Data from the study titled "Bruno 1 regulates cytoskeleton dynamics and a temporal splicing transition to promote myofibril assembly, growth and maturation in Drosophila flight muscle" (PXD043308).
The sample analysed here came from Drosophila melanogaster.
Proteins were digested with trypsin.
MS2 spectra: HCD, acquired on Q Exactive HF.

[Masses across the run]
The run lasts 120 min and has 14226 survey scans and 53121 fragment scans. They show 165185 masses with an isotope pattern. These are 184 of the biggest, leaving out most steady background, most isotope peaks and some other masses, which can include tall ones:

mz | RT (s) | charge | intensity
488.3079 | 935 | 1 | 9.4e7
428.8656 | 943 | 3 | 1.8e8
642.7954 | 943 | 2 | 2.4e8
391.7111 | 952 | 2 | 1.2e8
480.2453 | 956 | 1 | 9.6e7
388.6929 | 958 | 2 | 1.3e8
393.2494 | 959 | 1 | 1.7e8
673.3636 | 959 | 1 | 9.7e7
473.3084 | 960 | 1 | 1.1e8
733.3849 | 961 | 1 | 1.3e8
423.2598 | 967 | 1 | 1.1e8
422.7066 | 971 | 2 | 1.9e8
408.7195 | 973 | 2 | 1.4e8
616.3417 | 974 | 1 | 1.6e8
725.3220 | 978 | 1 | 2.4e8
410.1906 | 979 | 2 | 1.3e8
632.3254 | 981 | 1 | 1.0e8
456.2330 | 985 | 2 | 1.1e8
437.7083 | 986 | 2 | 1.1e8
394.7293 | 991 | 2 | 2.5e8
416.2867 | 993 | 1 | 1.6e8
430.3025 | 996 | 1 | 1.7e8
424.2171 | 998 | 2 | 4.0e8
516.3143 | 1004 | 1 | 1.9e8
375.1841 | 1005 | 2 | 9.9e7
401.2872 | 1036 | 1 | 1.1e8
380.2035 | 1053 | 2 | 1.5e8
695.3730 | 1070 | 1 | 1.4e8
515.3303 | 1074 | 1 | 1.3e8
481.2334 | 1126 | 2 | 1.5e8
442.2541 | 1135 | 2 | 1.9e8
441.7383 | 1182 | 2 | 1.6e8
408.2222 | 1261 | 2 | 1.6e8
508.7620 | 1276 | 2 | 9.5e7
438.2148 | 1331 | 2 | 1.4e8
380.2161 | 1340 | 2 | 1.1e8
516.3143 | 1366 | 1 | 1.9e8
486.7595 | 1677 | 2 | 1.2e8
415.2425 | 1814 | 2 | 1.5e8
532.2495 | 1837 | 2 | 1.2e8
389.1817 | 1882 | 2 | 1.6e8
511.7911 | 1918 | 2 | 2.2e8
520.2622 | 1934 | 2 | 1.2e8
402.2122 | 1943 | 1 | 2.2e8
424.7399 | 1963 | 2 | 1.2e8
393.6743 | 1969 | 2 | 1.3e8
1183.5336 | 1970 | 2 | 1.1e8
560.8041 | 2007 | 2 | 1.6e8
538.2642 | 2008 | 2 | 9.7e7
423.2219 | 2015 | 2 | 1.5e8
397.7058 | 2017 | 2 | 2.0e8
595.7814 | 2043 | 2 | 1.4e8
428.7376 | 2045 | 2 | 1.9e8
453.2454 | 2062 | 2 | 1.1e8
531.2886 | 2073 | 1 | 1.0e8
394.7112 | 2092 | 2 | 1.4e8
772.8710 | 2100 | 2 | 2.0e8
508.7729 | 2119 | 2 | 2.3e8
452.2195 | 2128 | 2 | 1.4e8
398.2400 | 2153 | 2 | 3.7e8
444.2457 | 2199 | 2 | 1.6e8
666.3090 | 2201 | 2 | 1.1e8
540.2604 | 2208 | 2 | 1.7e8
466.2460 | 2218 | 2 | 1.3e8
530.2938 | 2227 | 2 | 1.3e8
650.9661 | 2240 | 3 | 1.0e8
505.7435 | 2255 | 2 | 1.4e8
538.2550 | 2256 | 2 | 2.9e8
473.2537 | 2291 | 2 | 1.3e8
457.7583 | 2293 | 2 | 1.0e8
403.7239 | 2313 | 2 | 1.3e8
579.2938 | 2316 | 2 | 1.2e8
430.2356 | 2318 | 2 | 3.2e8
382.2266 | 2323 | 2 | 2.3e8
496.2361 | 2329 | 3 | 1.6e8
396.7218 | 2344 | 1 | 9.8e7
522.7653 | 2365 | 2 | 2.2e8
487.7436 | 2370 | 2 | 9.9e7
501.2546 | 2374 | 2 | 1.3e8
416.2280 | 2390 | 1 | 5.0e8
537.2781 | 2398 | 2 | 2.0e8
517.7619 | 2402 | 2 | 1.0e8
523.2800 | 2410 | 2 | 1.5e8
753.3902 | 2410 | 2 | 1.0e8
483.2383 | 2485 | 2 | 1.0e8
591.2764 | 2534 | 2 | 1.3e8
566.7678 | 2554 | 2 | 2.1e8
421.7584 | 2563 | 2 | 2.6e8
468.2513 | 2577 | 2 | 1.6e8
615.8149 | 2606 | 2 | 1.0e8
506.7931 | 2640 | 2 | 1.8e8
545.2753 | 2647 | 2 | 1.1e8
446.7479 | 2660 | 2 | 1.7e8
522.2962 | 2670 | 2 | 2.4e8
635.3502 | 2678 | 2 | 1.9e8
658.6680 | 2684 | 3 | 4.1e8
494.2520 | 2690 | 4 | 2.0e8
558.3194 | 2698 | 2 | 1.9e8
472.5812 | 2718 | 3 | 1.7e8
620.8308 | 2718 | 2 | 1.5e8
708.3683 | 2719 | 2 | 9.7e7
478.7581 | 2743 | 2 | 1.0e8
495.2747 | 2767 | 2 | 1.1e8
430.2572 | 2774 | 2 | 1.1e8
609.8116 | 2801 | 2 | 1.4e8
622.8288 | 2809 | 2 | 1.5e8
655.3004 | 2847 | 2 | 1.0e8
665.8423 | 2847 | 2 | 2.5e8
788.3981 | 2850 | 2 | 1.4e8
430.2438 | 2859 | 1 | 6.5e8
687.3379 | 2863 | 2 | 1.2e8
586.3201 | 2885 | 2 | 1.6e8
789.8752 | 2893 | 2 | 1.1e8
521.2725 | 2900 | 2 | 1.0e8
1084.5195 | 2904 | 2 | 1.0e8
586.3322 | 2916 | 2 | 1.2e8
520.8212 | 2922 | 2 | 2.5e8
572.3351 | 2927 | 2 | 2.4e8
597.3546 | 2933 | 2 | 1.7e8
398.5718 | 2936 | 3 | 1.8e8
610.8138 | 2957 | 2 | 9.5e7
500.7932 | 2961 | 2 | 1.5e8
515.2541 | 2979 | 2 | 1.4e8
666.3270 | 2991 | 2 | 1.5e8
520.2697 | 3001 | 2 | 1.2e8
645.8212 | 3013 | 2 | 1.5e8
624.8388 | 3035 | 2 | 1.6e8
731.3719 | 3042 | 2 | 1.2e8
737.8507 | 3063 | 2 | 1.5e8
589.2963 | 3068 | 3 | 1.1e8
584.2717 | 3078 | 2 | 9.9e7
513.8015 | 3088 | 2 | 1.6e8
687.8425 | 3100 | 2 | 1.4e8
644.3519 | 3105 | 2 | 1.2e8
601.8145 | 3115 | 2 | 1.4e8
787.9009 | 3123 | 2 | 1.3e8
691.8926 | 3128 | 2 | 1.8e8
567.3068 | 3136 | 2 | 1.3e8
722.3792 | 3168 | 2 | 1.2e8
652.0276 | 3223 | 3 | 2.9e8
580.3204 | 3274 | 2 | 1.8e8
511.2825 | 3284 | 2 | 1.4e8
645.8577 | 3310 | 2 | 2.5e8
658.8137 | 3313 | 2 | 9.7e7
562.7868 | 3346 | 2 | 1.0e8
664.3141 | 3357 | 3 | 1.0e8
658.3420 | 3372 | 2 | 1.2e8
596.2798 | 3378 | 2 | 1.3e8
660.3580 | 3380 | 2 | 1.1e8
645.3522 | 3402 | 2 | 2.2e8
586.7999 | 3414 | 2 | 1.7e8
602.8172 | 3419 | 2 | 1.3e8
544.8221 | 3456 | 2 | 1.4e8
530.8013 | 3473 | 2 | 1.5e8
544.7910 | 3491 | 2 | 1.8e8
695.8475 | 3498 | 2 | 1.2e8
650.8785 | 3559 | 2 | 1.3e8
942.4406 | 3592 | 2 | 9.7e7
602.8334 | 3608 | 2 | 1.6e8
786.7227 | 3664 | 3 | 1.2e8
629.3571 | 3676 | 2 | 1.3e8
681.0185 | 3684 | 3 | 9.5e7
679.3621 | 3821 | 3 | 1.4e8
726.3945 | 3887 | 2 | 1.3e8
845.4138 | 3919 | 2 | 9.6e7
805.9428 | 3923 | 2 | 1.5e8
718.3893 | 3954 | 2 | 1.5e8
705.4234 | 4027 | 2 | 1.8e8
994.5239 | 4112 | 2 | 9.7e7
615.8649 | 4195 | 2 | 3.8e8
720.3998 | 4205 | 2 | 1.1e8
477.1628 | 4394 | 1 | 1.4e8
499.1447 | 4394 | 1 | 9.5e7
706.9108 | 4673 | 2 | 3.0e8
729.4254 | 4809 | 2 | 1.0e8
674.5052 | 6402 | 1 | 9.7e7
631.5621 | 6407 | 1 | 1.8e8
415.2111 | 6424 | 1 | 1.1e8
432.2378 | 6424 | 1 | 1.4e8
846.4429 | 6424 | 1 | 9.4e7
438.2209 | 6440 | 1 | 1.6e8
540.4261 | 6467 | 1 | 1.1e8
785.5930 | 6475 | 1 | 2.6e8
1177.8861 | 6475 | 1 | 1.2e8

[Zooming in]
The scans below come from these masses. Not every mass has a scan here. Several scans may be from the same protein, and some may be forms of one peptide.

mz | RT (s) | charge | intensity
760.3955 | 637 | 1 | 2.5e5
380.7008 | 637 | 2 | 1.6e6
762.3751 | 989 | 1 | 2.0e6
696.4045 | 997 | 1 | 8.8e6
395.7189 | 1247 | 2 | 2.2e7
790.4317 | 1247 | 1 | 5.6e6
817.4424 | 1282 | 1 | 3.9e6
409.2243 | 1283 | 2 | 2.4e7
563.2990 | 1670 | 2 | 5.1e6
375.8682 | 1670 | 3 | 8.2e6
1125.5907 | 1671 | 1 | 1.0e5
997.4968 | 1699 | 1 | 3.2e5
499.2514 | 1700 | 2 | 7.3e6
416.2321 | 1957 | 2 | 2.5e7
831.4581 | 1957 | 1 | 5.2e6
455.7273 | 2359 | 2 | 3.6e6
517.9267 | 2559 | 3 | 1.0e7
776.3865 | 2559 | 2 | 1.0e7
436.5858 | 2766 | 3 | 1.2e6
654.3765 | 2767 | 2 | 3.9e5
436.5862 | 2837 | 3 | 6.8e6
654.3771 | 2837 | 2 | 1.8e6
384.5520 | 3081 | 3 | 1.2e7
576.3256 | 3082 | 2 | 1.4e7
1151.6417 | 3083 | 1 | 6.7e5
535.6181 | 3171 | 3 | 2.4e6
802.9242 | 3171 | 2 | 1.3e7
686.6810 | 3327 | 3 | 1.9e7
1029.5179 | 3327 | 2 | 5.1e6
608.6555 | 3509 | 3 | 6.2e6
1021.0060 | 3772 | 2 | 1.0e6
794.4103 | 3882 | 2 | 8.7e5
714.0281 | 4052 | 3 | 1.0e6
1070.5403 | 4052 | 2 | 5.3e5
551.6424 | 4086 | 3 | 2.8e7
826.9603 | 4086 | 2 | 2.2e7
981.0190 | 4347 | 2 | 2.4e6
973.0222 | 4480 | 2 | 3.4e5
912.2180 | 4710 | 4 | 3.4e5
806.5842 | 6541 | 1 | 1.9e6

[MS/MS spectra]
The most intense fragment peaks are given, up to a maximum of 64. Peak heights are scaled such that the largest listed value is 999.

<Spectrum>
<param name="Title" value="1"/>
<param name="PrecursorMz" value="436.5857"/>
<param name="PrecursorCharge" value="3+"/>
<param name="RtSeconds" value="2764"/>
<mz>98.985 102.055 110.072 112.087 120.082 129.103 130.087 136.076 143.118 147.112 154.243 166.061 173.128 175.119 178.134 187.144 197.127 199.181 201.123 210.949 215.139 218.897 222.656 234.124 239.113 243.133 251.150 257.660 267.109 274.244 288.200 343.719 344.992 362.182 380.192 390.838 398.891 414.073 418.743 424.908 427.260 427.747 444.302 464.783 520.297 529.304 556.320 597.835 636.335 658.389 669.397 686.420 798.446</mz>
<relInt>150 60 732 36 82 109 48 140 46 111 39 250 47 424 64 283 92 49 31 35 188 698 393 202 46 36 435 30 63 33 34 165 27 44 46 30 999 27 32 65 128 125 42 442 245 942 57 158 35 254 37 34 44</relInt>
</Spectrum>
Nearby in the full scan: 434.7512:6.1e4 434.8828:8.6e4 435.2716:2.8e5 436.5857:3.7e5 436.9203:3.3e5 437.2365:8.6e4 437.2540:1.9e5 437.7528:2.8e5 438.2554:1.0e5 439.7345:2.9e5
Annotated peaks: 175.119 -> y1 | 444.302 -> y3 | 222.656 -> y3++ | 343.719 -> y5++ | 464.783 -> y7++ | 529.304 -> y8++ | 597.835 -> y9++ | 398.891 -> y9+++ | 251.150 -> b2 | 380.192 -> b3 | 556.320 -> y4-NH3 | 669.397 -> y5-NH3 | 798.446 -> y6-NH3 | 520.297 -> y8-H2O++ | 362.182 -> b3-H2O | 215.139 -> int EL-CO | 239.113 -> int HE-CO | 243.133 -> int EL | 267.109 -> int HE | 102.055 -> immonium E | 110.072 -> immonium H | 112.087 -> immonium R-NH3
Likeliest peptide: LHELELELRR [99%]

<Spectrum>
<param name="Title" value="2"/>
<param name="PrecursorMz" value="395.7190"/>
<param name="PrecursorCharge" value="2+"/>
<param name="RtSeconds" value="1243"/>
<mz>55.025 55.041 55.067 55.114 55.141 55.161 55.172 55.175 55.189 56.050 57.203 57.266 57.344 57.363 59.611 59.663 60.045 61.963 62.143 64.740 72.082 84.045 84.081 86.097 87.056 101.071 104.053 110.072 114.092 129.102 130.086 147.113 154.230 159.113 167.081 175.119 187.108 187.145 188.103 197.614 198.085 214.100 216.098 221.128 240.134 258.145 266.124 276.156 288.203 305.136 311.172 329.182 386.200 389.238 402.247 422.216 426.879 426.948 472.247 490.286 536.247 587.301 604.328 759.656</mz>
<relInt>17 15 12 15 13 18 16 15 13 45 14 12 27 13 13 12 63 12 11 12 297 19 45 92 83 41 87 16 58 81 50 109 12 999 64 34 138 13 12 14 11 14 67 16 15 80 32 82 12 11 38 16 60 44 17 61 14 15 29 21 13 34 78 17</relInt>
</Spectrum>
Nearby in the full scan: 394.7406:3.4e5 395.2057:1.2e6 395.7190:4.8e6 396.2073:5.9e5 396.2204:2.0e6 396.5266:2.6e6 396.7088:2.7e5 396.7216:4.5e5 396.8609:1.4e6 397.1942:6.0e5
Annotated peaks: 147.113 -> y1 | 276.156 -> y2 | 389.238 -> y3 | 490.286 -> y4 | 604.328 -> y5 | 187.108 -> b2 | 129.102 -> y1-H2O | 130.086 -> y1-NH3 | 258.145 -> y2-H2O | 587.301 -> y5-NH3 | 60.045 -> a1 | 159.113 -> a2 | 188.103 -> int NT-CO | 198.085 -> int NT-H2O | 216.098 -> int NT | 311.172 -> int NTL-H2O | 329.182 -> int NTL | 72.082 -> immonium V | 84.045 -> immonium E-H2O | 84.081 -> immonium K-NH3 | 86.097 -> immonium L/I | 87.056 -> immonium N
Likeliest peptide: SVNTLEK [98%]

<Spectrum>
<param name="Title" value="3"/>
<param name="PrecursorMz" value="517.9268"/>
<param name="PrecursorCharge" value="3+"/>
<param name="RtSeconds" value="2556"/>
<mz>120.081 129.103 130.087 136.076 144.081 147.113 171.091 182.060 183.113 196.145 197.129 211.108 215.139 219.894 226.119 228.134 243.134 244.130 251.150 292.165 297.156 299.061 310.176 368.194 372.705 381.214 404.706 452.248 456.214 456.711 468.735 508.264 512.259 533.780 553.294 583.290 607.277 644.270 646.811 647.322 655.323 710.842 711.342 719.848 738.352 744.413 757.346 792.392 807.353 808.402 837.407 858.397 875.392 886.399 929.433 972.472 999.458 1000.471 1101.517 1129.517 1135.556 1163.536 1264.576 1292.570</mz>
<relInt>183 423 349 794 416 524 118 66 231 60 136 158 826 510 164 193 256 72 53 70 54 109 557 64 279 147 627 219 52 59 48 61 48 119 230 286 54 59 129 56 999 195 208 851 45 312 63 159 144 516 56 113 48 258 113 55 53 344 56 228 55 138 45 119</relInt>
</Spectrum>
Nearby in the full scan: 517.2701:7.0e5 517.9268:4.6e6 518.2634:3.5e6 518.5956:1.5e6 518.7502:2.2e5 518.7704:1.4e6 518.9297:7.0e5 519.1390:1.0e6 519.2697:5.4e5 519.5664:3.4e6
Annotated peaks: 147.113 -> y1 | 310.176 -> y2 | 381.214 -> y3 | 452.248 -> y4 | 553.294 -> y5 | 533.780 -> y9++ | 655.323 -> y11++ | 719.848 -> y12++ | 243.134 -> b2 | 757.346 -> b6 | 886.399 -> b7 | 129.103 -> y1-H2O | 130.087 -> y1-NH3 | 292.165 -> y2-H2O | 646.811 -> y11-NH3++ | 710.842 -> y12-H2O++ | 215.139 -> a2 | 858.397 -> a7 | 226.119 -> int TAA-H2O | 244.130 -> int TAA | 136.076 -> immonium Y | 711.342 -> y12-H2O++ isotope
Likeliest peptide: LENERDELTAAYK [99%]

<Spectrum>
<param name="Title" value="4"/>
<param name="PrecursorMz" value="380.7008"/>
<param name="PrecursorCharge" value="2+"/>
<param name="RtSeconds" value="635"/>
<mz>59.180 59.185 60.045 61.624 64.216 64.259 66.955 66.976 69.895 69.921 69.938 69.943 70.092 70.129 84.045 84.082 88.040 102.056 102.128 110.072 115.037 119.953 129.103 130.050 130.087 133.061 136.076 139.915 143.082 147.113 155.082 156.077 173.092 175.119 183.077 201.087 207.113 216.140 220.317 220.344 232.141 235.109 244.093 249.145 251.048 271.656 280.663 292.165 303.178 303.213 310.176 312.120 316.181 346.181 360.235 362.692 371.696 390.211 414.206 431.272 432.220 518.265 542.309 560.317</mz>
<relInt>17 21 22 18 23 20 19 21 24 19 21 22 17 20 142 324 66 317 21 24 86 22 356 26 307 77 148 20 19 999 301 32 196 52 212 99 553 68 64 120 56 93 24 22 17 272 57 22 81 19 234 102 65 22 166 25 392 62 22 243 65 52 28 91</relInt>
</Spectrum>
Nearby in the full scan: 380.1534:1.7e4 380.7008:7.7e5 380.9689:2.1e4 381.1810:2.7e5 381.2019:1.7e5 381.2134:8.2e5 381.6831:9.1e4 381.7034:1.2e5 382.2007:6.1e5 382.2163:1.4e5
Annotated peaks: 147.113 -> y1 | 303.213 -> y2 | 360.235 -> y3 | 431.272 -> y4 | 216.140 -> y4++ | 560.317 -> y5 | 280.663 -> y5++ | 316.181 -> y6++ | 201.087 -> b2 | 129.103 -> y1-H2O | 130.087 -> y1-NH3 | 542.309 -> y5-H2O | 271.656 -> y5-H2O++ | 183.077 -> b2-H2O | 312.120 -> b3-H2O | 102.056 -> a1 | 173.092 -> a2 | 371.696 -> precursor-H2O++ | 84.045 -> immonium E-H2O | 84.082 -> immonium K-NH3
Likeliest peptide: EAEAGRK [99%]

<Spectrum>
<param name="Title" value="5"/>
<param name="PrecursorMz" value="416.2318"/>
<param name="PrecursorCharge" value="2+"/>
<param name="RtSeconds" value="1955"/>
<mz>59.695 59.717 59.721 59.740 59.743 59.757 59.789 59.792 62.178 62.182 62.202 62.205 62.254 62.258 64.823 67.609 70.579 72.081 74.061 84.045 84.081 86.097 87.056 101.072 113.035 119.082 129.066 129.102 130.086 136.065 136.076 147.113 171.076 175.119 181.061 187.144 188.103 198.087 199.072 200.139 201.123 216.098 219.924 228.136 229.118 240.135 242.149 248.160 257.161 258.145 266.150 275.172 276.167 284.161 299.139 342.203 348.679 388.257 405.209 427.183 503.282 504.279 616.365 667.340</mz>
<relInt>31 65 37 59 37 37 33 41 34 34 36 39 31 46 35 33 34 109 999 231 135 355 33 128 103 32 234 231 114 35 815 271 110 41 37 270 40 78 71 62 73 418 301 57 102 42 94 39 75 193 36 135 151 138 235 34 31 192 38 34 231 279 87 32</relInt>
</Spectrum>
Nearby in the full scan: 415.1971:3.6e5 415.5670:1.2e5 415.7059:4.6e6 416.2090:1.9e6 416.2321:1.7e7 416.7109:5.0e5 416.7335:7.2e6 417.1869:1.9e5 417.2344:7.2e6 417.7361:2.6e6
Annotated peaks: 147.113 -> y1 | 275.172 -> y2 | 388.257 -> y3 | 503.282 -> y4 | 616.365 -> y5 | 216.098 -> b2 | 129.102 -> y1-H2O | 130.086 -> y1-NH3 | 257.161 -> y2-H2O | 258.145 -> y2-NH3 | 198.087 -> b2-H2O | 199.072 -> b2-NH3 | 427.183 -> b4-NH3 | 667.340 -> b6-H2O | 74.061 -> a1 | 188.103 -> a2 | 342.203 -> int IDL | 84.045 -> immonium Q-NH3 | 84.081 -> immonium K-NH3 | 86.097 -> immonium L/I | 87.056 -> immonium N | 101.072 -> immonium Q
Likeliest peptide: TNIDLQK [99%]

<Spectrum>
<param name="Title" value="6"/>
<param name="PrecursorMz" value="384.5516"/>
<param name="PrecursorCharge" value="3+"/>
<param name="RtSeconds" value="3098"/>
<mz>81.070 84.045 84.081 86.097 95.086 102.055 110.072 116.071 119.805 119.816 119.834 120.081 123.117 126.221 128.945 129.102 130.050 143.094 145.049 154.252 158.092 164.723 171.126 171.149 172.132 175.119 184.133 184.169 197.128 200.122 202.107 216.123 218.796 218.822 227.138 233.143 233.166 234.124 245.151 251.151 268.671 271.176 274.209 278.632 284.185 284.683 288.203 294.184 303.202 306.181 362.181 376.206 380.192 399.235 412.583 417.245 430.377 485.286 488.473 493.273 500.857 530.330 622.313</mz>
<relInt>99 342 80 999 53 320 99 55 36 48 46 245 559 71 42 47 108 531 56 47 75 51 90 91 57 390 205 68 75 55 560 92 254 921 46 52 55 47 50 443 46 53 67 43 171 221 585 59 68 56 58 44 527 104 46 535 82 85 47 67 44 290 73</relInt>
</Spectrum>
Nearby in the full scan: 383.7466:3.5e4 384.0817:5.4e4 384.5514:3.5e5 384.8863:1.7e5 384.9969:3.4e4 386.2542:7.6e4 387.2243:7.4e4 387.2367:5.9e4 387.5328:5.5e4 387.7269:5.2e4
Against scan 1, the neutral mass is about 156.10 Da lighter. The peaks in common include that scan's b2, b3 and y1. Shifted by that mass: scan 1's y3 to 288.203 (y2 here).
Annotated peaks: 175.119 -> y1 | 288.203 -> y2 | 417.245 -> y3 | 530.330 -> y4 | 251.151 -> b2 | 380.192 -> b3 | 493.273 -> b4 | 622.313 -> b5 | 158.092 -> y1-NH3 | 271.176 -> y2-NH3 | 399.235 -> y3-H2O | 200.122 -> y3-H2O++ | 233.143 -> b2-H2O | 362.181 -> b3-H2O | 84.045 -> immonium E-H2O | 86.097 -> immonium L/I | 102.055 -> immonium E | 110.072 -> immonium H
Likeliest peptide: LHELELELR [99%]

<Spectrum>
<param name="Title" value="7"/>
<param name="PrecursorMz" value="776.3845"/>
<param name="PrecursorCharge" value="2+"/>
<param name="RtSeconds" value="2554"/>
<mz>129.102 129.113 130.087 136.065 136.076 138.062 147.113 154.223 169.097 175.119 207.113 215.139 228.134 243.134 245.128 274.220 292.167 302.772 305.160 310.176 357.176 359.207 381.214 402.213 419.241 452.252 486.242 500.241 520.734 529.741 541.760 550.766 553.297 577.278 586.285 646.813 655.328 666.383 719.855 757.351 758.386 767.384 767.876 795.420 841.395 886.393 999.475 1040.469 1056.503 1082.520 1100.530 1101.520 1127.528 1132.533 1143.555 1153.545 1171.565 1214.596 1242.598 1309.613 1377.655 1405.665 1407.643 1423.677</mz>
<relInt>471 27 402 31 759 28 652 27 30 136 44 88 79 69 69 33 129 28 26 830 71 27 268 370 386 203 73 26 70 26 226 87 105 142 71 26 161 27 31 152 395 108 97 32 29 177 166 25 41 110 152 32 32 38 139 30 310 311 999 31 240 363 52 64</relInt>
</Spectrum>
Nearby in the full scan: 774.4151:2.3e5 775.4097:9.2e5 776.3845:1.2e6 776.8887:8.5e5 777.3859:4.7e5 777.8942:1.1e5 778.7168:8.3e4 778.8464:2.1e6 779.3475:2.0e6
The same neutral mass as scan 3, at another charge and at about the same time. Shared peaks include scan 3's b7, y1, y2, y3, y4, y5, y11++ and y12++.
Annotated peaks: 147.113 -> y1 | 310.176 -> y2 | 381.214 -> y3 | 452.252 -> y4 | 553.297 -> y5 | 666.383 -> y6 | 795.420 -> y7 | 655.328 -> y11++ | 719.855 -> y12++ | 243.134 -> b2 | 357.176 -> b3 | 757.351 -> b6 | 886.393 -> b7 | 999.475 -> b8 | 500.241 -> b8++ | 1100.530 -> b9 | 550.766 -> b9++ | 1171.565 -> b10 | 586.285 -> b10++ | 1242.598 -> b11 | 1405.665 -> b12 | 129.102 -> y1-H2O | 130.087 -> y1-NH3 | 292.167 -> y2-H2O | 646.813 -> y11-NH3++ | 1082.520 -> b9-H2O | 541.760 -> b9-H2O++ | 1153.545 -> b10-H2O | 577.278 -> b10-H2O++ | 215.139 -> a2 | 1214.596 -> a11 | 767.384 -> precursor-H2O++ | 767.876 -> precursor-NH3++ | 129.113 -> immonium R | 136.076 -> immonium Y
Likeliest peptide: LENERDELTAAYK [99%]

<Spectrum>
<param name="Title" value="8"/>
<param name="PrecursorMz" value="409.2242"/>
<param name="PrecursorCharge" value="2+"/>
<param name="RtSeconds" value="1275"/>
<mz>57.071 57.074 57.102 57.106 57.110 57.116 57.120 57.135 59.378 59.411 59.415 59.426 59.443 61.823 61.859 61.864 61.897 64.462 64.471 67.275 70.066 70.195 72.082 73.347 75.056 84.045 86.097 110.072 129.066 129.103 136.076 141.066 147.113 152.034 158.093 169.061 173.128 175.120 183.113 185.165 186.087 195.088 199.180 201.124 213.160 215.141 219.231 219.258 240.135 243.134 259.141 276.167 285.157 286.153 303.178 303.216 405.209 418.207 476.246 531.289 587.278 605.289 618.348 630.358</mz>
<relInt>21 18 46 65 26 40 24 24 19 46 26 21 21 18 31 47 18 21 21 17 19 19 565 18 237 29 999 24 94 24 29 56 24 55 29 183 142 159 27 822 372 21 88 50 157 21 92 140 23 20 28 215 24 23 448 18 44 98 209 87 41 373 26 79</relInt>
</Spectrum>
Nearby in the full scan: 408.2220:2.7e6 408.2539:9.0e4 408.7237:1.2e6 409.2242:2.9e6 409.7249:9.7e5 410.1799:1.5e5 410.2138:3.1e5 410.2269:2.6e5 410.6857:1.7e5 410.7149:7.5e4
Annotated peaks: 175.120 -> y1 | 276.167 -> y2 | 405.209 -> y3 | 476.246 -> y4 | 605.289 -> y5 | 213.160 -> b2 | 158.093 -> y1-NH3 | 259.141 -> y2-NH3 | 587.278 -> y5-H2O | 185.165 -> a2 | 215.141 -> int IE-CO | 243.134 -> int IE | 72.082 -> immonium V | 84.045 -> immonium E-H2O | 86.097 -> immonium L/I
Likeliest peptide: VIEAETR [90%]; else VLEAETR [10%]
Likely interfering peptide: GQVIDQR, charge 2, m/z 408.22; its peaks: 186.087 -> b2 | 285.157 -> b3 | 303.178 -> y2 | 418.207 -> y3 | 531.289 -> y4 | 630.358 -> y5

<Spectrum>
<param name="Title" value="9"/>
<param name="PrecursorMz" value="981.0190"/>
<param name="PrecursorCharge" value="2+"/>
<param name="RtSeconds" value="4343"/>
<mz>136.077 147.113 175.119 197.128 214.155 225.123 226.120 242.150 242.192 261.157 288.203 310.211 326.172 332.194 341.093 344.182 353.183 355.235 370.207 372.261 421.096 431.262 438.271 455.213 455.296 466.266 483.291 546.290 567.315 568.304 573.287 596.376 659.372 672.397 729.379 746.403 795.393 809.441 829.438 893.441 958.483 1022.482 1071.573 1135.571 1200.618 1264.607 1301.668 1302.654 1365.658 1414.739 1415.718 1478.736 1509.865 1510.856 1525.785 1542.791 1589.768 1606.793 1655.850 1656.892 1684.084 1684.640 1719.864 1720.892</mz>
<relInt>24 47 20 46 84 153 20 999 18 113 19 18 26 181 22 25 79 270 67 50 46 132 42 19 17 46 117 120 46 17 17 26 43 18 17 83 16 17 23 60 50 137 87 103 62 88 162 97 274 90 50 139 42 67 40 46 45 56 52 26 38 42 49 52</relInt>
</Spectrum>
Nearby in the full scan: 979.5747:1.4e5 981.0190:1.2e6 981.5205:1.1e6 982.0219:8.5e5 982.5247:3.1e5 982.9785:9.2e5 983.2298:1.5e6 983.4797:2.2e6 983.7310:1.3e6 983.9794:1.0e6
Annotated peaks: 147.113 -> y1 | 261.157 -> y2 | 332.194 -> y3 | 431.262 -> y4 | 546.290 -> y5 | 659.372 -> y6 | 746.403 -> y7 | 893.441 -> y8 | 1022.482 -> y9 | 1135.571 -> y10 | 1264.607 -> y11 | 1365.658 -> y12 | 1478.736 -> y13 | 1606.793 -> y14 | 1719.864 -> y15 | 242.150 -> b2 | 355.235 -> b3 | 483.291 -> b4 | 596.376 -> b5 | 1302.654 -> b11 | 729.379 -> y7-NH3 | 829.438 -> y8-CH4SO | 958.483 -> y9-CH4SO | 1071.573 -> y10-CH4SO | 1200.618 -> y11-CH4SO | 1414.739 -> y13-CH4SO | 1589.768 -> y14-NH3 | 795.393 -> y14-NH3++ | 225.123 -> b2-NH3 | 466.266 -> b4-NH3 | 809.441 -> b7-NH3 | 214.155 -> a2 | 455.296 -> a4 | 326.172 -> int ITE-H2O | 344.182 -> int ITE | 370.207 -> int QIQ
Likeliest peptide: LQIQITELEM[Oxidation]SLDVANK [99%]

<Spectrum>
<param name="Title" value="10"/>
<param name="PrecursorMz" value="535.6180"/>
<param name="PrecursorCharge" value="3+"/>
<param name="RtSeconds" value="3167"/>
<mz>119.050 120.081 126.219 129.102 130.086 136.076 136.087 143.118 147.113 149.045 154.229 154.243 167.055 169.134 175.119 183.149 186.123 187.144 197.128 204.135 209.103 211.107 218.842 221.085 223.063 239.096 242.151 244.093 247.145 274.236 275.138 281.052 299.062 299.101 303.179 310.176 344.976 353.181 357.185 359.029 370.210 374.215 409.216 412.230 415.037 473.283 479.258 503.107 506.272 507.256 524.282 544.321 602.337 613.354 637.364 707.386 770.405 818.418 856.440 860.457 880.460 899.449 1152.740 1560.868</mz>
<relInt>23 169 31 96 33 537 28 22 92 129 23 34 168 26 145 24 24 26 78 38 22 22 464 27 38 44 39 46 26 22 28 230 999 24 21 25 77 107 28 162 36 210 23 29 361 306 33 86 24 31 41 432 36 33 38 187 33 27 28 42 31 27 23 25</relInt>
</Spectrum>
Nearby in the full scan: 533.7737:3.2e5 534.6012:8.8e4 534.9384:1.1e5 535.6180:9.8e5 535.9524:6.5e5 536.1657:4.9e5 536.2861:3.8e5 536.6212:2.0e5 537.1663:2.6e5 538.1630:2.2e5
Annotated peaks: 175.119 -> y1 | 303.179 -> y2 | 374.215 -> y3 | 473.283 -> y4 | 544.321 -> y5 | 707.386 -> y6 | 242.151 -> b2 | 370.210 -> b3 | 770.405 -> b7 | 357.185 -> y3-NH3 | 818.418 -> y7-NH3 | 353.181 -> b3-NH3 | 524.282 -> b5-H2O | 637.364 -> b6-H2O | 880.460 -> b8-H2O | 136.076 -> immonium Y
Likeliest peptide: QLQATLDQYAVAQR [99%]

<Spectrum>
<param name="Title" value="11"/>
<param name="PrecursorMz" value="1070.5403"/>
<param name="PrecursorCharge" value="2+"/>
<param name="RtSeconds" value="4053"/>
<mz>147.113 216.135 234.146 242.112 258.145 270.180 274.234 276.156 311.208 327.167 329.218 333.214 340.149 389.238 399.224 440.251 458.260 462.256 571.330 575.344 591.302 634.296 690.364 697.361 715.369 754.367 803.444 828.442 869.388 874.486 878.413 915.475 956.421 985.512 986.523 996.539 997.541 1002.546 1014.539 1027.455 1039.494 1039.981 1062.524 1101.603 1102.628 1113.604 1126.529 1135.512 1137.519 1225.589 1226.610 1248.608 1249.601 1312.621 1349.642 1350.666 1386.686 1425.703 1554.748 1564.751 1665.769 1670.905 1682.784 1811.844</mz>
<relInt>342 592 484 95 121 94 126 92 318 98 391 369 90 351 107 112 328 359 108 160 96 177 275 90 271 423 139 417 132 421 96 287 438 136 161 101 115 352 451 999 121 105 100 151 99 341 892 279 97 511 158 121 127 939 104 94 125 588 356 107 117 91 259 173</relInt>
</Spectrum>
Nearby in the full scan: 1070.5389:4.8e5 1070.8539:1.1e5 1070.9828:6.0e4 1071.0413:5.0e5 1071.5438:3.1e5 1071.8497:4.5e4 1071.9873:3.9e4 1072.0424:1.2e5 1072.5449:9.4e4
Annotated peaks: 147.113 -> y1 | 234.146 -> y2 | 333.214 -> y3 | 462.256 -> y4 | 591.302 -> y5 | 754.367 -> y6 | 869.388 -> y7 | 956.421 -> y8 | 1027.455 -> y9 | 1126.529 -> y10 | 1225.589 -> y11 | 1312.621 -> y12 | 1425.703 -> y13 | 1554.748 -> y14 | 1682.784 -> y15 | 1811.844 -> y16 | 216.135 -> b2 | 329.218 -> b3 | 458.260 -> b4 | 715.369 -> b6 | 828.442 -> b7 | 915.475 -> b8 | 1014.539 -> b9 | 1113.604 -> b10 | 1386.686 -> b13 | 1665.769 -> y15-NH3 | 311.208 -> b3-H2O | 440.251 -> b4-H2O | 697.361 -> b6-H2O | 996.539 -> b9-H2O | 258.145 -> int VAS | 270.180 -> int VVA | 997.541 -> b9-H2O isotope
Likeliest peptide: SKLEQELSVVASDYEEVSK [99%]

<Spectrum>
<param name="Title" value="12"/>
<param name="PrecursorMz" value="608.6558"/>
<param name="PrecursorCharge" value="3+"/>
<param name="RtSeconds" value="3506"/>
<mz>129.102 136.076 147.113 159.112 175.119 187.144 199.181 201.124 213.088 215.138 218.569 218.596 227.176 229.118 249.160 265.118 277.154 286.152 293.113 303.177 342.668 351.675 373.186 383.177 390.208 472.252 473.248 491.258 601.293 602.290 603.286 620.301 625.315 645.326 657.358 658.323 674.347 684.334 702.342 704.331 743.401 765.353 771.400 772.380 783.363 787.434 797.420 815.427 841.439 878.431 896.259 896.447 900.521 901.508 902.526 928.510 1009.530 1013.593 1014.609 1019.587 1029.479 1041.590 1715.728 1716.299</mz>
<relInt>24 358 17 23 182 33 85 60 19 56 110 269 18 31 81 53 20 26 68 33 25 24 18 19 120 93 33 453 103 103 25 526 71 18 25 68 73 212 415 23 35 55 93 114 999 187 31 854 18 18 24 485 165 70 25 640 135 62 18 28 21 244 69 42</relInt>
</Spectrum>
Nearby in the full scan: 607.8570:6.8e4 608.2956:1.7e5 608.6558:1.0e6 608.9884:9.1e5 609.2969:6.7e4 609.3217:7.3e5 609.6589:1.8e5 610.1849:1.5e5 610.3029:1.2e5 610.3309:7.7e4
Annotated peaks: 175.119 -> y1 | 303.177 -> y2 | 390.208 -> y3 | 491.258 -> y4 | 620.301 -> y5 | 783.363 -> y6 | 896.447 -> y7 | 1009.530 -> y8 | 472.252 -> b4 | 601.293 -> b5 | 702.342 -> b6 | 351.675 -> b6++ | 815.427 -> b7 | 928.510 -> b8 | 1041.590 -> b9 | 286.152 -> y2-NH3 | 373.186 -> y3-NH3 | 473.248 -> y4-H2O | 602.290 -> y5-H2O | 765.353 -> y6-H2O | 383.177 -> y6-H2O++ | 878.431 -> y7-H2O | 684.334 -> b6-H2O | 342.668 -> b6-H2O++ | 797.420 -> b7-H2O | 674.347 -> a6 | 787.434 -> a7 | 900.521 -> a8 | 1013.593 -> a9 | 187.144 -> int TI-CO | 199.181 -> int II-CO | 201.124 -> int LD-CO | 215.138 -> int TI | 227.176 -> int II | 229.118 -> int LD | 249.160 -> int LY-CO | 265.118 -> int YE-CO | 277.154 -> int LY | 293.113 -> int YE | 136.076 -> immonium Y
Likeliest peptide: SRLDETIILYETSQR [99%]

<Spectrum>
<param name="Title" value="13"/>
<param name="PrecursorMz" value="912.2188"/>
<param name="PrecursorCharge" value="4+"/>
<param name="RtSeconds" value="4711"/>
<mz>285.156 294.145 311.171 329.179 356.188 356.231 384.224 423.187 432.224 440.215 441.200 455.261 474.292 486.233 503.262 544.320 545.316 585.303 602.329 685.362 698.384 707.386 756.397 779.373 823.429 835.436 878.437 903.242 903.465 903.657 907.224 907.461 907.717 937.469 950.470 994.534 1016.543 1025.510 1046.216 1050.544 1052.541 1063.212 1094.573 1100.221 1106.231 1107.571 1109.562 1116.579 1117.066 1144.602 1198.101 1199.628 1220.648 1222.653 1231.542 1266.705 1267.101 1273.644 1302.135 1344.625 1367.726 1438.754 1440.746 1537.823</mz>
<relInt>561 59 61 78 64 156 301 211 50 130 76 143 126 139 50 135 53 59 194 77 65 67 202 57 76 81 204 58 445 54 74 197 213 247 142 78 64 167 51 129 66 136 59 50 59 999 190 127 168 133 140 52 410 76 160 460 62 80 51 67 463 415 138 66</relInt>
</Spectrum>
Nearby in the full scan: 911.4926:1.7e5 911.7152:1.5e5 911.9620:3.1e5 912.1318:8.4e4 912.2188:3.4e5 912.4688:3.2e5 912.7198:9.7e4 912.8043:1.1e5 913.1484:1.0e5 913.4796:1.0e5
Annotated peaks: 544.320 -> y5 | 707.386 -> y6 | 835.436 -> y7 | 950.470 -> y8 | 994.534 -> y17++ | 1116.579 -> y19++ | 1198.101 -> y20++ | 1302.135 -> y22++ | 1025.510 -> y26+++ | 1063.212 -> y27+++ | 329.179 -> b3 | 878.437 -> b15++ | 1107.571 -> y19-H2O++ | 311.171 -> b3-H2O | 440.215 -> b4-NH3 | 1094.573 -> b10-H2O | 907.224 -> precursor-H2O++++ | 907.461 -> precursor-NH3++++ | 907.717 -> precursor-NH3++++ isotope
Likeliest peptide: QSLQLTELQAHYEDVQRQLQATLDQYAVAQR with an M+2 precursor [75%]; else QSLQ[Deamidated]LTELQAHYEDVQRQLQATLDQYAVAQR with an M+1 precursor [10%]

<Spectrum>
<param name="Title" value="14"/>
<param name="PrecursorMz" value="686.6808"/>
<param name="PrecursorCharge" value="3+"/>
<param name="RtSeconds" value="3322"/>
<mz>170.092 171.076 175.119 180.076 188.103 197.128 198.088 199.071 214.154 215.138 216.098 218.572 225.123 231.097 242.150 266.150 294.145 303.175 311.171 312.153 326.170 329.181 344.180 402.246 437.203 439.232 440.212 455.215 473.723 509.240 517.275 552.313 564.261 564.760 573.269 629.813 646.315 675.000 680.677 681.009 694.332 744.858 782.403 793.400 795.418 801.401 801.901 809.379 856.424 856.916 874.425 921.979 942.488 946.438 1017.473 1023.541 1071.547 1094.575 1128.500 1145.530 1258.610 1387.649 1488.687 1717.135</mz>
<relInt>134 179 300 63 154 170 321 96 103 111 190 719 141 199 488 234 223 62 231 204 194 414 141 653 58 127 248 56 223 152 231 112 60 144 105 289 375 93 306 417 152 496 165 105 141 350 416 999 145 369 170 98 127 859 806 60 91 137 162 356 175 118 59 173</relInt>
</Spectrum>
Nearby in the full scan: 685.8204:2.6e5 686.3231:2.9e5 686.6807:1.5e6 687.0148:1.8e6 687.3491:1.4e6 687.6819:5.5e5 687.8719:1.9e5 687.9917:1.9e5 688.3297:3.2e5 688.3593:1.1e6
Annotated peaks: 175.119 -> y1 | 303.175 -> y2 | 402.246 -> y3 | 517.275 -> y4 | 646.315 -> y5 | 809.379 -> y6 | 946.438 -> y7 | 473.723 -> y7++ | 1017.473 -> y8 | 509.240 -> y8++ | 1145.530 -> y9 | 573.269 -> y9++ | 1258.610 -> y10 | 629.813 -> y10++ | 1387.649 -> y11 | 694.332 -> y11++ | 744.858 -> y12++ | 801.401 -> y13++ | 921.979 -> y15++ | 216.098 -> b2 | 329.181 -> b3 | 1128.500 -> y9-NH3 | 564.261 -> y9-H2O++ | 564.760 -> y9-NH3++ | 856.424 -> y14-H2O++ | 856.916 -> y14-NH3++ | 198.088 -> b2-H2O | 199.071 -> b2-NH3 | 311.171 -> b3-H2O | 312.153 -> b3-NH3 | 439.232 -> b4-H2O | 440.212 -> b4-NH3 | 552.313 -> b5-H2O | 782.403 -> b7-H2O | 1023.541 -> b9-H2O | 1094.575 -> b10-H2O | 188.103 -> a2 | 680.677 -> precursor-H2O+++ | 681.009 -> precursor-NH3+++ | 197.128 -> int LT-H2O | 214.154 -> int LQ-CO | 215.138 -> int LT | 231.097 -> int TE | 242.150 -> int LQ | 326.170 -> int LTE-H2O | 344.180 -> int LTE | 801.901 -> y13++ isotope
Likeliest peptide: QSLQLTELQAHYEDVQR [99%]

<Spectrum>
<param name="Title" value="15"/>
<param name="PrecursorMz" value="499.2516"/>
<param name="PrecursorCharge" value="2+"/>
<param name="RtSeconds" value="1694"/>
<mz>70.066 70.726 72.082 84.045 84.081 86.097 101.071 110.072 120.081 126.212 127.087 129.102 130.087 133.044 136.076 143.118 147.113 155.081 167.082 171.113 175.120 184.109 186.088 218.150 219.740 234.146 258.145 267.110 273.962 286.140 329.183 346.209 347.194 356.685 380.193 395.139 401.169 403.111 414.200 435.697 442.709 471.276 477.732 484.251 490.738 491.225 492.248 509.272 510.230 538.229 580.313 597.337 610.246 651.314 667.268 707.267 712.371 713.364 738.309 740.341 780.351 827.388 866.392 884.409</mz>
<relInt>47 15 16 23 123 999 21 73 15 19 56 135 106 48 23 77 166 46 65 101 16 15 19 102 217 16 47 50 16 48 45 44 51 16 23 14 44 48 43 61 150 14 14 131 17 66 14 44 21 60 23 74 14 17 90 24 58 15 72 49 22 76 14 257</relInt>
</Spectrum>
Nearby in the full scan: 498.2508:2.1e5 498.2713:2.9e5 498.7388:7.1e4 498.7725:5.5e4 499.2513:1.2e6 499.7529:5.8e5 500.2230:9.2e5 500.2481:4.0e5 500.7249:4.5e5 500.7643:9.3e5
Annotated peaks: 147.113 -> y1 | 218.150 -> y2 | 347.194 -> y3 | 484.251 -> y4 | 597.337 -> y5 | 712.371 -> y6 | 356.685 -> y6++ | 827.388 -> y7 | 414.200 -> y7++ | 884.409 -> y8 | 442.709 -> y8++ | 171.113 -> b2 | 286.140 -> b3 | 401.169 -> b4 | 651.314 -> b6 | 780.351 -> b7 | 129.102 -> y1-H2O | 130.087 -> y1-NH3 | 329.183 -> y3-H2O | 580.313 -> y5-NH3 | 866.392 -> y8-H2O | 143.118 -> a2 | 258.145 -> a3 | 490.738 -> precursor-NH3++ | 267.110 -> int HE | 380.193 -> int LHE | 84.045 -> immonium E-H2O | 84.081 -> immonium K-NH3 | 86.097 -> immonium L/I | 110.072 -> immonium H
Likeliest peptide: LGDDLHEAK [99%]

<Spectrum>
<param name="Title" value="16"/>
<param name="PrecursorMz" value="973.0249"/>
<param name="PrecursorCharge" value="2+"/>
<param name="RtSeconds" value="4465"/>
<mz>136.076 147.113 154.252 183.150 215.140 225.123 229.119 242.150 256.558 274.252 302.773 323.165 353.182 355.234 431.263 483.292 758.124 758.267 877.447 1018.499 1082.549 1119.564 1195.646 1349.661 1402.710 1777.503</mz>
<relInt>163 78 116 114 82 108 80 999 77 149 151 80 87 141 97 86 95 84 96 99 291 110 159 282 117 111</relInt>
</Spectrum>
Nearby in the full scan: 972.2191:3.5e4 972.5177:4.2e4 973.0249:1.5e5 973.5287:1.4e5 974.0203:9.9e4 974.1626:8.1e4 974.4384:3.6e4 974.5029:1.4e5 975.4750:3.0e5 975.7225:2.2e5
Relative to scan 9, the neutral mass is about 15.99 Da lighter. The peaks in common include that scan's b2, b3, b4, y1 and y4. Moved by the same mass: that scan's y8 to 877.447, y10 to 1119.564, y12 to 1349.661.
Annotated peaks: 147.113 -> y1 | 431.263 -> y4 | 877.447 -> y8 | 1119.564 -> y10 | 1349.661 -> y12 | 242.150 -> b2 | 355.234 -> b3 | 483.292 -> b4 | 225.123 -> b2-NH3 | 215.140 -> int IT | 229.119 -> int LD
Likeliest peptide: LQIQITELEMSLDVANK [90%]

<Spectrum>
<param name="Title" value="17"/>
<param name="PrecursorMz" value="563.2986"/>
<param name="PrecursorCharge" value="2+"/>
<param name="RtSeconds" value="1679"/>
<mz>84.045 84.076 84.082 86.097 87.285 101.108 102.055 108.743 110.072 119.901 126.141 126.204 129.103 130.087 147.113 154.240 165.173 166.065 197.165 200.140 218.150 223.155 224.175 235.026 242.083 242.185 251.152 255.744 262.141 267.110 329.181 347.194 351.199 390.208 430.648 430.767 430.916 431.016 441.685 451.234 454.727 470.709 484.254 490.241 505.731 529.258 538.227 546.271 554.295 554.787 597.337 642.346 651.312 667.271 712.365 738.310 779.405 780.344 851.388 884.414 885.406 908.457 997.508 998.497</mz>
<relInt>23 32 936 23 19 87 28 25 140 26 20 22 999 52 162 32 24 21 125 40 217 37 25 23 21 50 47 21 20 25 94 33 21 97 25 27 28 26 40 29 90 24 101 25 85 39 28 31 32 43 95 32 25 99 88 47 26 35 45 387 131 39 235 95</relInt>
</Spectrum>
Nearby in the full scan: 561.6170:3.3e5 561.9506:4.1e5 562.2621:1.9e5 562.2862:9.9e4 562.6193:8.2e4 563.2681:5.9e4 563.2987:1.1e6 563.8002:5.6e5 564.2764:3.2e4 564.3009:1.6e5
Relative to scan 15, this peptide measures about 128.09 Da heavier. Recurring here: scan 15's y1, y2, y3, y4, y5, y6 and y8. Shifted by that mass: that scan's b4 to 529.258 (b5 here), b6 to 779.405 (b7 here), b7 to 908.457 (b8 here).
Annotated peaks: 147.113 -> y1 | 218.150 -> y2 | 347.194 -> y3 | 484.254 -> y4 | 597.337 -> y5 | 712.365 -> y6 | 884.414 -> y8 | 997.508 -> y9 | 242.185 -> b2 | 529.258 -> b5 | 642.346 -> b6 | 779.405 -> b7 | 390.208 -> b7++ | 908.457 -> b8 | 454.727 -> b8++ | 490.241 -> b9++ | 129.103 -> y1-H2O | 130.087 -> y1-NH3 | 200.140 -> y2-H2O | 329.181 -> y3-H2O | 224.175 -> b2-H2O | 101.108 -> a1 | 554.295 -> precursor-H2O++ | 554.787 -> precursor-NH3++ | 451.234 -> int LHEA | 84.045 -> immonium E-H2O | 84.082 -> immonium K-NH3 | 86.097 -> immonium L/I | 102.055 -> immonium E | 110.072 -> immonium H
Likeliest peptide: KLGDDLHEAK [99%]

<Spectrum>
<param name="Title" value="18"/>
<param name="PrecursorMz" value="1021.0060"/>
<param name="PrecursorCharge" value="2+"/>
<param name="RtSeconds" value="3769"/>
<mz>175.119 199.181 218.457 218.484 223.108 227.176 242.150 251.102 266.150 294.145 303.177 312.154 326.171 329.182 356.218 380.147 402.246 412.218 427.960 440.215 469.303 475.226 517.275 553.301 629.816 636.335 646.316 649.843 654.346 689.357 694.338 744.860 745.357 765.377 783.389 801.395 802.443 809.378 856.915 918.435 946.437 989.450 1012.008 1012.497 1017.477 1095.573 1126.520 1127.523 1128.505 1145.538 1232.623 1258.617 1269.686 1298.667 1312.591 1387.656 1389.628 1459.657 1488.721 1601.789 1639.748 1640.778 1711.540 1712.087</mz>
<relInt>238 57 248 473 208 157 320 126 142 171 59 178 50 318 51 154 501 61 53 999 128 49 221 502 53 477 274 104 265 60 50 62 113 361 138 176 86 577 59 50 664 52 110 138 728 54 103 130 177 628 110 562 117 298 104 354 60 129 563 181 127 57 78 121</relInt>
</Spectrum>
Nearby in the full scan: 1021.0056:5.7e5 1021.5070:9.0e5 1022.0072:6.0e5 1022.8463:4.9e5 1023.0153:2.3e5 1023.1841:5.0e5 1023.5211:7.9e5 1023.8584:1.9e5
Relative to scan 14, the neutral mass is about 17.02 Da lighter. Recurring here: scan 14's y8, y9, y10, y10++, y11, y11++, y12++ and y13++. Moved by the same mass: that scan's b3 to 312.154.
Annotated peaks: 175.119 -> y1 | 303.177 -> y2 | 402.246 -> y3 | 517.275 -> y4 | 646.316 -> y5 | 809.378 -> y6 | 946.437 -> y7 | 1017.477 -> y8 | 1145.538 -> y9 | 1258.617 -> y10 | 629.816 -> y10++ | 1387.656 -> y11 | 694.338 -> y11++ | 1488.721 -> y12 | 744.860 -> y12++ | 1601.789 -> y13 | 801.395 -> y13++ | 312.154 -> b3 | 440.215 -> b4 | 553.301 -> b5 | 654.346 -> b6 | 783.389 -> b7 | 1095.573 -> b10 | 1232.623 -> b11 | 1639.748 -> b14 | 1127.523 -> y9-H2O | 1128.505 -> y9-NH3 | 856.915 -> y14-NH3++ | 294.145 -> b3-H2O | 636.335 -> b6-H2O | 765.377 -> b7-H2O | 412.218 -> a4 | 1012.008 -> precursor-H2O++ | 1012.497 -> precursor-NH3++ | 242.150 -> int LQ | 329.182 -> int SLQ
Likeliest peptide: [Gln->pyro-Glu]-QSLQLTELQAHYEDVQR [99%]
Likely interfering peptide: LLIEIFADHAGQSGGGEQAK, charge 2, m/z 1021.02; its peaks: 227.176 -> b2 | 469.303 -> b4 | 918.435 -> y10 | 1126.520 -> y12 | 1312.591 -> y14 | 1459.657 -> y15

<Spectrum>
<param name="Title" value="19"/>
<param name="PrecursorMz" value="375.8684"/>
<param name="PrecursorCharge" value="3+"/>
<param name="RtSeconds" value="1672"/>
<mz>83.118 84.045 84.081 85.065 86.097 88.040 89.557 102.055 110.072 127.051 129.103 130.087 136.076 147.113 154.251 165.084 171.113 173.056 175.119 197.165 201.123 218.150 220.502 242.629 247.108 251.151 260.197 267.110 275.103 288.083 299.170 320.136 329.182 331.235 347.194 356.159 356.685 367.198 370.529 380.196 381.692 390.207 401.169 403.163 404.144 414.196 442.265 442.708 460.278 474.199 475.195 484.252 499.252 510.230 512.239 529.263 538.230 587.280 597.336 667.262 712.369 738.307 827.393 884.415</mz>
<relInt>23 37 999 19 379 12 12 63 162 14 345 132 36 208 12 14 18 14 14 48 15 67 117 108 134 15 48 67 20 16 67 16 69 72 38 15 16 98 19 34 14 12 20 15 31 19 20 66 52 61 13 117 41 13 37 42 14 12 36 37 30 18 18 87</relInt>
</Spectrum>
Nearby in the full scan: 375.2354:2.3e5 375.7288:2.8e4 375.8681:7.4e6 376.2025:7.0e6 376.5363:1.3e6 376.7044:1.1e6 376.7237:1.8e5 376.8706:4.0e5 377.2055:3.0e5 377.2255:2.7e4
Same neutral mass as scan 17, at another charge and at about the same time. Shared peaks include scan 17's b7++, y1, y2, y3, y4, y5, y6 and y8.
Annotated peaks: 147.113 -> y1 | 218.150 -> y2 | 347.194 -> y3 | 484.252 -> y4 | 242.629 -> y4++ | 597.336 -> y5 | 299.170 -> y5++ | 712.369 -> y6 | 356.685 -> y6++ | 827.393 -> y7 | 414.196 -> y7++ | 884.415 -> y8 | 442.708 -> y8++ | 499.252 -> y9++ | 529.263 -> b5 | 390.207 -> b7++ | 129.103 -> y1-H2O | 130.087 -> y1-NH3 | 201.123 -> y2-NH3 | 329.182 -> y3-H2O | 512.239 -> b5-NH3 | 381.692 -> b7-NH3++ | 171.113 -> int LG | 173.056 -> int GD | 251.151 -> int LH | 267.110 -> int HE | 288.083 -> int GDD | 380.196 -> int LHE | 401.169 -> int LGDD | 84.045 -> immonium E-H2O | 84.081 -> immonium K-NH3 | 86.097 -> immonium L/I | 88.040 -> immonium D | 102.055 -> immonium E | 110.072 -> immonium H
Likeliest peptide: KLGDDLHEAK [99%]

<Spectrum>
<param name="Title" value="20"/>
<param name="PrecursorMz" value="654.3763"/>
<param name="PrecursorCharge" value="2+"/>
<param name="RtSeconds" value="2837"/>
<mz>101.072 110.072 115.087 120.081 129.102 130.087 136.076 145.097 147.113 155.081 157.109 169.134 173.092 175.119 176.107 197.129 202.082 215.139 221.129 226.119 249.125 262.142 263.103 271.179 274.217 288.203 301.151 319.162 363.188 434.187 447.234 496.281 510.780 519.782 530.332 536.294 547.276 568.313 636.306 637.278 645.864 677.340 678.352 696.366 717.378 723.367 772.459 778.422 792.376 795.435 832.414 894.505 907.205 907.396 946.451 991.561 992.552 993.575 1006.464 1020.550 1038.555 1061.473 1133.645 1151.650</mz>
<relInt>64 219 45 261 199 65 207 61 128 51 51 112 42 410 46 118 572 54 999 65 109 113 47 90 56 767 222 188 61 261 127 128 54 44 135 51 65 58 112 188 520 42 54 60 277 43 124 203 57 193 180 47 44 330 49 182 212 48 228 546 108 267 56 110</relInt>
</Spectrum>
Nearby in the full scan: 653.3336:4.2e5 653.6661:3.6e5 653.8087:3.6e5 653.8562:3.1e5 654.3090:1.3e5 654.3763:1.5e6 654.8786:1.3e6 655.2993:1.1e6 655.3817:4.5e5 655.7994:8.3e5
Against scan 6, the neutral mass is about 156.11 Da heavier. The peaks in common include scan 6's y1, y2 and y4. Moved by the same mass: scan 6's b3 to 536.294 (b4 here), b5 to 778.422 (b6 here).
Annotated peaks: 175.119 -> y1 | 288.203 -> y2 | 530.332 -> y4 | 772.459 -> y6 | 1038.555 -> y8 | 519.782 -> y8++ | 1151.650 -> y9 | 536.294 -> b4 | 778.422 -> b6 | 1020.550 -> b8 | 510.780 -> b8++ | 1133.645 -> b9 | 157.109 -> y1-H2O | 271.179 -> y2-NH3 | 992.552 -> a8 | 645.864 -> precursor-NH3++ | 110.072 -> immonium H
Likeliest peptide: RLHELELELR [99%]
Likely interfering peptide: TFDNDGLIDGDK, charge 2, m/z 655.30; its peaks: 147.113 -> y1 | 249.125 -> b2 | 262.142 -> y2 | 319.162 -> y3 | 434.187 -> y4 | 547.276 -> y5 | 717.378 -> y7 | 946.451 -> y9 | 1061.473 -> y10

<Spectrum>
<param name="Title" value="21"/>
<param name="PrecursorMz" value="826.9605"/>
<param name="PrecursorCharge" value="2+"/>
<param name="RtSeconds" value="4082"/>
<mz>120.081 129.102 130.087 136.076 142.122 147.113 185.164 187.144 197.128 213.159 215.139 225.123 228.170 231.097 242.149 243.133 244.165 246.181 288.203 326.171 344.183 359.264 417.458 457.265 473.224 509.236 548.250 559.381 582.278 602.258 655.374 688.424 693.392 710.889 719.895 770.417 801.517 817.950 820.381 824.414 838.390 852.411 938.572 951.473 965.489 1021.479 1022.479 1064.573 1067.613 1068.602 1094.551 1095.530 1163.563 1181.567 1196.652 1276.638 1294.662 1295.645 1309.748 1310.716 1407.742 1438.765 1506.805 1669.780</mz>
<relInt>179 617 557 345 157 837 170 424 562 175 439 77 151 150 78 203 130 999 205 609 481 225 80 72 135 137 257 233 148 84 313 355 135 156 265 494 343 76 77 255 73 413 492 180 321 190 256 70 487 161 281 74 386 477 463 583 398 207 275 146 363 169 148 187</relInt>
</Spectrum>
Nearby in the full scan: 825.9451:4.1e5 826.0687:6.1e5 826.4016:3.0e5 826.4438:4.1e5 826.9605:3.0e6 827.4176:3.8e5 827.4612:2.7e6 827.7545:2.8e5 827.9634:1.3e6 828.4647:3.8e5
Annotated peaks: 147.113 -> y1 | 246.181 -> y2 | 359.264 -> y3 | 559.381 -> y5 | 688.424 -> y6 | 801.517 -> y7 | 938.572 -> y8 | 1067.613 -> y9 | 1196.652 -> y10 | 1309.748 -> y11 | 655.374 -> y11++ | 1438.765 -> y12 | 719.895 -> y12++ | 770.417 -> y13++ | 215.139 -> b2 | 344.183 -> b3 | 457.265 -> b4 | 852.411 -> b7 | 965.489 -> b8 | 1094.551 -> b9 | 1181.567 -> b10 | 1294.662 -> b11 | 1407.742 -> b12 | 1506.805 -> b13 | 129.102 -> y1-H2O | 130.087 -> y1-NH3 | 228.170 -> y2-H2O | 710.889 -> y12-H2O++ | 197.128 -> b2-H2O | 326.171 -> b3-H2O | 1163.563 -> b10-H2O | 582.278 -> b10-H2O++ | 1276.638 -> b11-H2O | 187.144 -> a2 | 824.414 -> a7 | 817.950 -> precursor-H2O++ | 185.164 -> int IV-CO | 213.159 -> int IV | 225.123 -> int EL-H2O | 231.097 -> int TE | 243.133 -> int EL | 473.224 -> int TELE | 509.236 -> int LEEH
Likeliest peptide: ITELEEHIESLIVK [99%]

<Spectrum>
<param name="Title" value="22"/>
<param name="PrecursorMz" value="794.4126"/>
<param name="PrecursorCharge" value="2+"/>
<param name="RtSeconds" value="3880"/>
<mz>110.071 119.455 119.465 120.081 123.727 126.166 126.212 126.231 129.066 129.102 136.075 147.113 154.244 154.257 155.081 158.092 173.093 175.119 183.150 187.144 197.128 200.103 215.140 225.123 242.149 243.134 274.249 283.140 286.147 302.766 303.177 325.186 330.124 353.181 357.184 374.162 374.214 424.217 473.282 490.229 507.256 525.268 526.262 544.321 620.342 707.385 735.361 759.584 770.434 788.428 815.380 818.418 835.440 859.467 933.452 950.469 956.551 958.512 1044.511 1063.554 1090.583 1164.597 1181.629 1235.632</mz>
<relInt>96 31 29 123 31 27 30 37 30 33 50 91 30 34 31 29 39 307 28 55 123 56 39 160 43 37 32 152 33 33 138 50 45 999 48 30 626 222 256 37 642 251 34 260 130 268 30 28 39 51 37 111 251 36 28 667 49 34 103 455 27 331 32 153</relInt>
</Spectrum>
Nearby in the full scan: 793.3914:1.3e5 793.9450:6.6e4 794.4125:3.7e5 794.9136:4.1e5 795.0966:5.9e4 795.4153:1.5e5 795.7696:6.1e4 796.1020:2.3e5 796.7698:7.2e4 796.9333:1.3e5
Against scan 10, the neutral mass is about 17.02 Da lighter. The peaks in common include that scan's y1, y2, y3, y4, y5 and y6. Moved by the same mass: scan 10's b2 to 225.123, b3 to 353.181.
Annotated peaks: 175.119 -> y1 | 303.177 -> y2 | 374.214 -> y3 | 473.282 -> y4 | 544.321 -> y5 | 707.385 -> y6 | 835.440 -> y7 | 950.469 -> y8 | 1063.554 -> y9 | 1164.597 -> y10 | 1235.632 -> y11 | 225.123 -> b2 | 353.181 -> b3 | 424.217 -> b4 | 525.268 -> b5 | 1044.511 -> b9 | 158.092 -> y1-NH3 | 286.147 -> y2-NH3 | 357.184 -> y3-NH3 | 818.418 -> y7-NH3 | 933.452 -> y8-NH3 | 507.256 -> b5-H2O | 620.342 -> b6-H2O | 735.361 -> b7-H2O | 197.128 -> a2 | 325.186 -> a3 | 155.081 -> int AT-H2O | 173.093 -> int AT | 187.144 -> int TL-CO | 200.103 -> int QA | 215.140 -> int TL | 242.149 -> int LQ | 136.075 -> immonium Y
Likeliest peptide: [Gln->pyro-Glu]-QLQATLDQYAVAQR [99%]

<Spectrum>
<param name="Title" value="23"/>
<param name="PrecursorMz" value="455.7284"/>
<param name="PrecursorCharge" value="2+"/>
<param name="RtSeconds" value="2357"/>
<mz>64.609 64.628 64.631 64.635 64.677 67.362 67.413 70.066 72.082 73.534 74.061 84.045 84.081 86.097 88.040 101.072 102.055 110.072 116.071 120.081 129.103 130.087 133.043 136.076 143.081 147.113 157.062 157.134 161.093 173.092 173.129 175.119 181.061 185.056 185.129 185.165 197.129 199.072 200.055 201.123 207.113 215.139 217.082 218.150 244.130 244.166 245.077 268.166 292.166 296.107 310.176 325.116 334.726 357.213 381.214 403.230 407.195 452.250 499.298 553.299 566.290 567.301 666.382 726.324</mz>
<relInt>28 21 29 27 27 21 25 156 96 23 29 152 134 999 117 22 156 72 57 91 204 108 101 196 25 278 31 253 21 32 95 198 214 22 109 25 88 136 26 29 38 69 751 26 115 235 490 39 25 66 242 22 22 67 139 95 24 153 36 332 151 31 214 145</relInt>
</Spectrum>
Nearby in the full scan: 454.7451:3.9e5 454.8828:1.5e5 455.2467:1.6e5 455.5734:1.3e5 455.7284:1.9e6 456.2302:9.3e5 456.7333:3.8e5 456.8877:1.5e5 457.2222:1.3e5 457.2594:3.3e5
Against scan 7, this peptide measures about 641.31 Da lighter. Recurring here: that scan's y1, y2, y3, y4, y5 and y6. Shifted by that mass: scan 7's b7 to 245.077 (b2 here).
Annotated peaks: 147.113 -> y1 | 310.176 -> y2 | 381.214 -> y3 | 452.250 -> y4 | 553.299 -> y5 | 666.382 -> y6 | 245.077 -> b2 | 129.103 -> y1-H2O | 130.087 -> y1-NH3 | 292.166 -> y2-H2O | 88.040 -> a1 | 217.082 -> a2 | 143.081 -> int AA | 173.092 -> int TA | 197.129 -> int LT-H2O | 215.139 -> int LT | 244.130 -> int TAA | 357.213 -> int LTAA | 407.195 -> int TAAY | 74.061 -> immonium T | 84.045 -> immonium E-H2O | 84.081 -> immonium K-NH3 | 86.097 -> immonium L/I | 102.055 -> immonium E | 136.076 -> immonium Y
Likeliest peptide: DELTAAYK [99%]

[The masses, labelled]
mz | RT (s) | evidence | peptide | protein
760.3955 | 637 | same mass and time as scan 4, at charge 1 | EAEAGRK | Prm
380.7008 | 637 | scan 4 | EAEAGRK | Prm
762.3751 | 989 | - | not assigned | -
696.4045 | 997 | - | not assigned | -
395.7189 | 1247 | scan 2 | SVNTLEK | Prm
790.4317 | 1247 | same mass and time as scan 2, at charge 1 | SVNTLEK | Prm
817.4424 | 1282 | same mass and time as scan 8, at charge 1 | VIEAETR | Prm (or a close relative)
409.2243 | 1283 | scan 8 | VIEAETR | Prm (or a close relative)
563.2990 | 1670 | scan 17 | KLGDDLHEAK | Prm
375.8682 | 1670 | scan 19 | KLGDDLHEAK | Prm
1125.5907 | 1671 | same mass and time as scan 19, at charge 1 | KLGDDLHEAK | Prm
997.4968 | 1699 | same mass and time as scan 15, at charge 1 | LGDDLHEAK | Prm
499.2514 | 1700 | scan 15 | LGDDLHEAK | Prm
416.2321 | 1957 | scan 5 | TNIDLQK | Prm
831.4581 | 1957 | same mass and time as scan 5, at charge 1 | TNIDLQK | Prm
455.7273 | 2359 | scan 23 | DELTAAYK | Prm
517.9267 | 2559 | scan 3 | LENERDELTAAYK | Prm
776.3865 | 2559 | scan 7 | LENERDELTAAYK | Prm
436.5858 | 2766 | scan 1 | LHELELELRR | Prm
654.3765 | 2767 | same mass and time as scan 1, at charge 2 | LHELELELRR | Prm
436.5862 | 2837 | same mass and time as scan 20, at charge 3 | RLHELELELR | Prm
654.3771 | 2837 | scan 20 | RLHELELELR | Prm
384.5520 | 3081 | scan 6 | LHELELELR | Prm
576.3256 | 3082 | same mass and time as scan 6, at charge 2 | LHELELELR | Prm
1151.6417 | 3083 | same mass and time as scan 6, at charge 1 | LHELELELR | Prm
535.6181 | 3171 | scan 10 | QLQATLDQYAVAQR | Prm
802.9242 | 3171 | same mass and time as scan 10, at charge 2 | QLQATLDQYAVAQR | Prm
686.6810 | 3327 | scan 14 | QSLQLTELQAHYEDVQR | Prm
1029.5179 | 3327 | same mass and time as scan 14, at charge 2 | QSLQLTELQAHYEDVQR | Prm
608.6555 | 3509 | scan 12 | SRLDETIILYETSQR | Prm
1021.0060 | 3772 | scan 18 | [Gln->pyro-Glu]-QSLQLTELQAHYEDVQR | Prm
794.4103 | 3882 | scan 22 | [Gln->pyro-Glu]-QLQATLDQYAVAQR | Prm
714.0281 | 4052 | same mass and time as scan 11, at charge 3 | SKLEQELSVVASDYEEVSK | Prm
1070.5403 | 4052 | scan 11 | SKLEQELSVVASDYEEVSK | Prm
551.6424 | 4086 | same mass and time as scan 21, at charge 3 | ITELEEHIESLIVK | Prm
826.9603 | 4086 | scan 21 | ITELEEHIESLIVK | Prm
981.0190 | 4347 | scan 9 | LQIQITELEM[Oxidation]SLDVANK | Prm
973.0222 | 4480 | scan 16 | LQIQITELEMSLDVANK | Prm
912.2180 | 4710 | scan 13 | QSLQLTELQAHYEDVQRQLQATLDQYAVAQR with an M+2 precursor (uncertain) | Prm
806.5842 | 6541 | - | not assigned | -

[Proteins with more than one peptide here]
- Scans 1, 2, 3, 4, 5, 6, 7, 8, 9, 10, 11, 12, 13, 14, 15, 16, 17, 18, 19, 20, 21, 22 and 23: 18 peptides of Paramyosin, long form (Prm, P35415). These scans cover residues 326-339, 374-380, 387-401, 433-442, 451-481, 530-536, 548-571, 576-606 and 658-676 of its 879 residues. 1 of the peptides could also come from a close relative.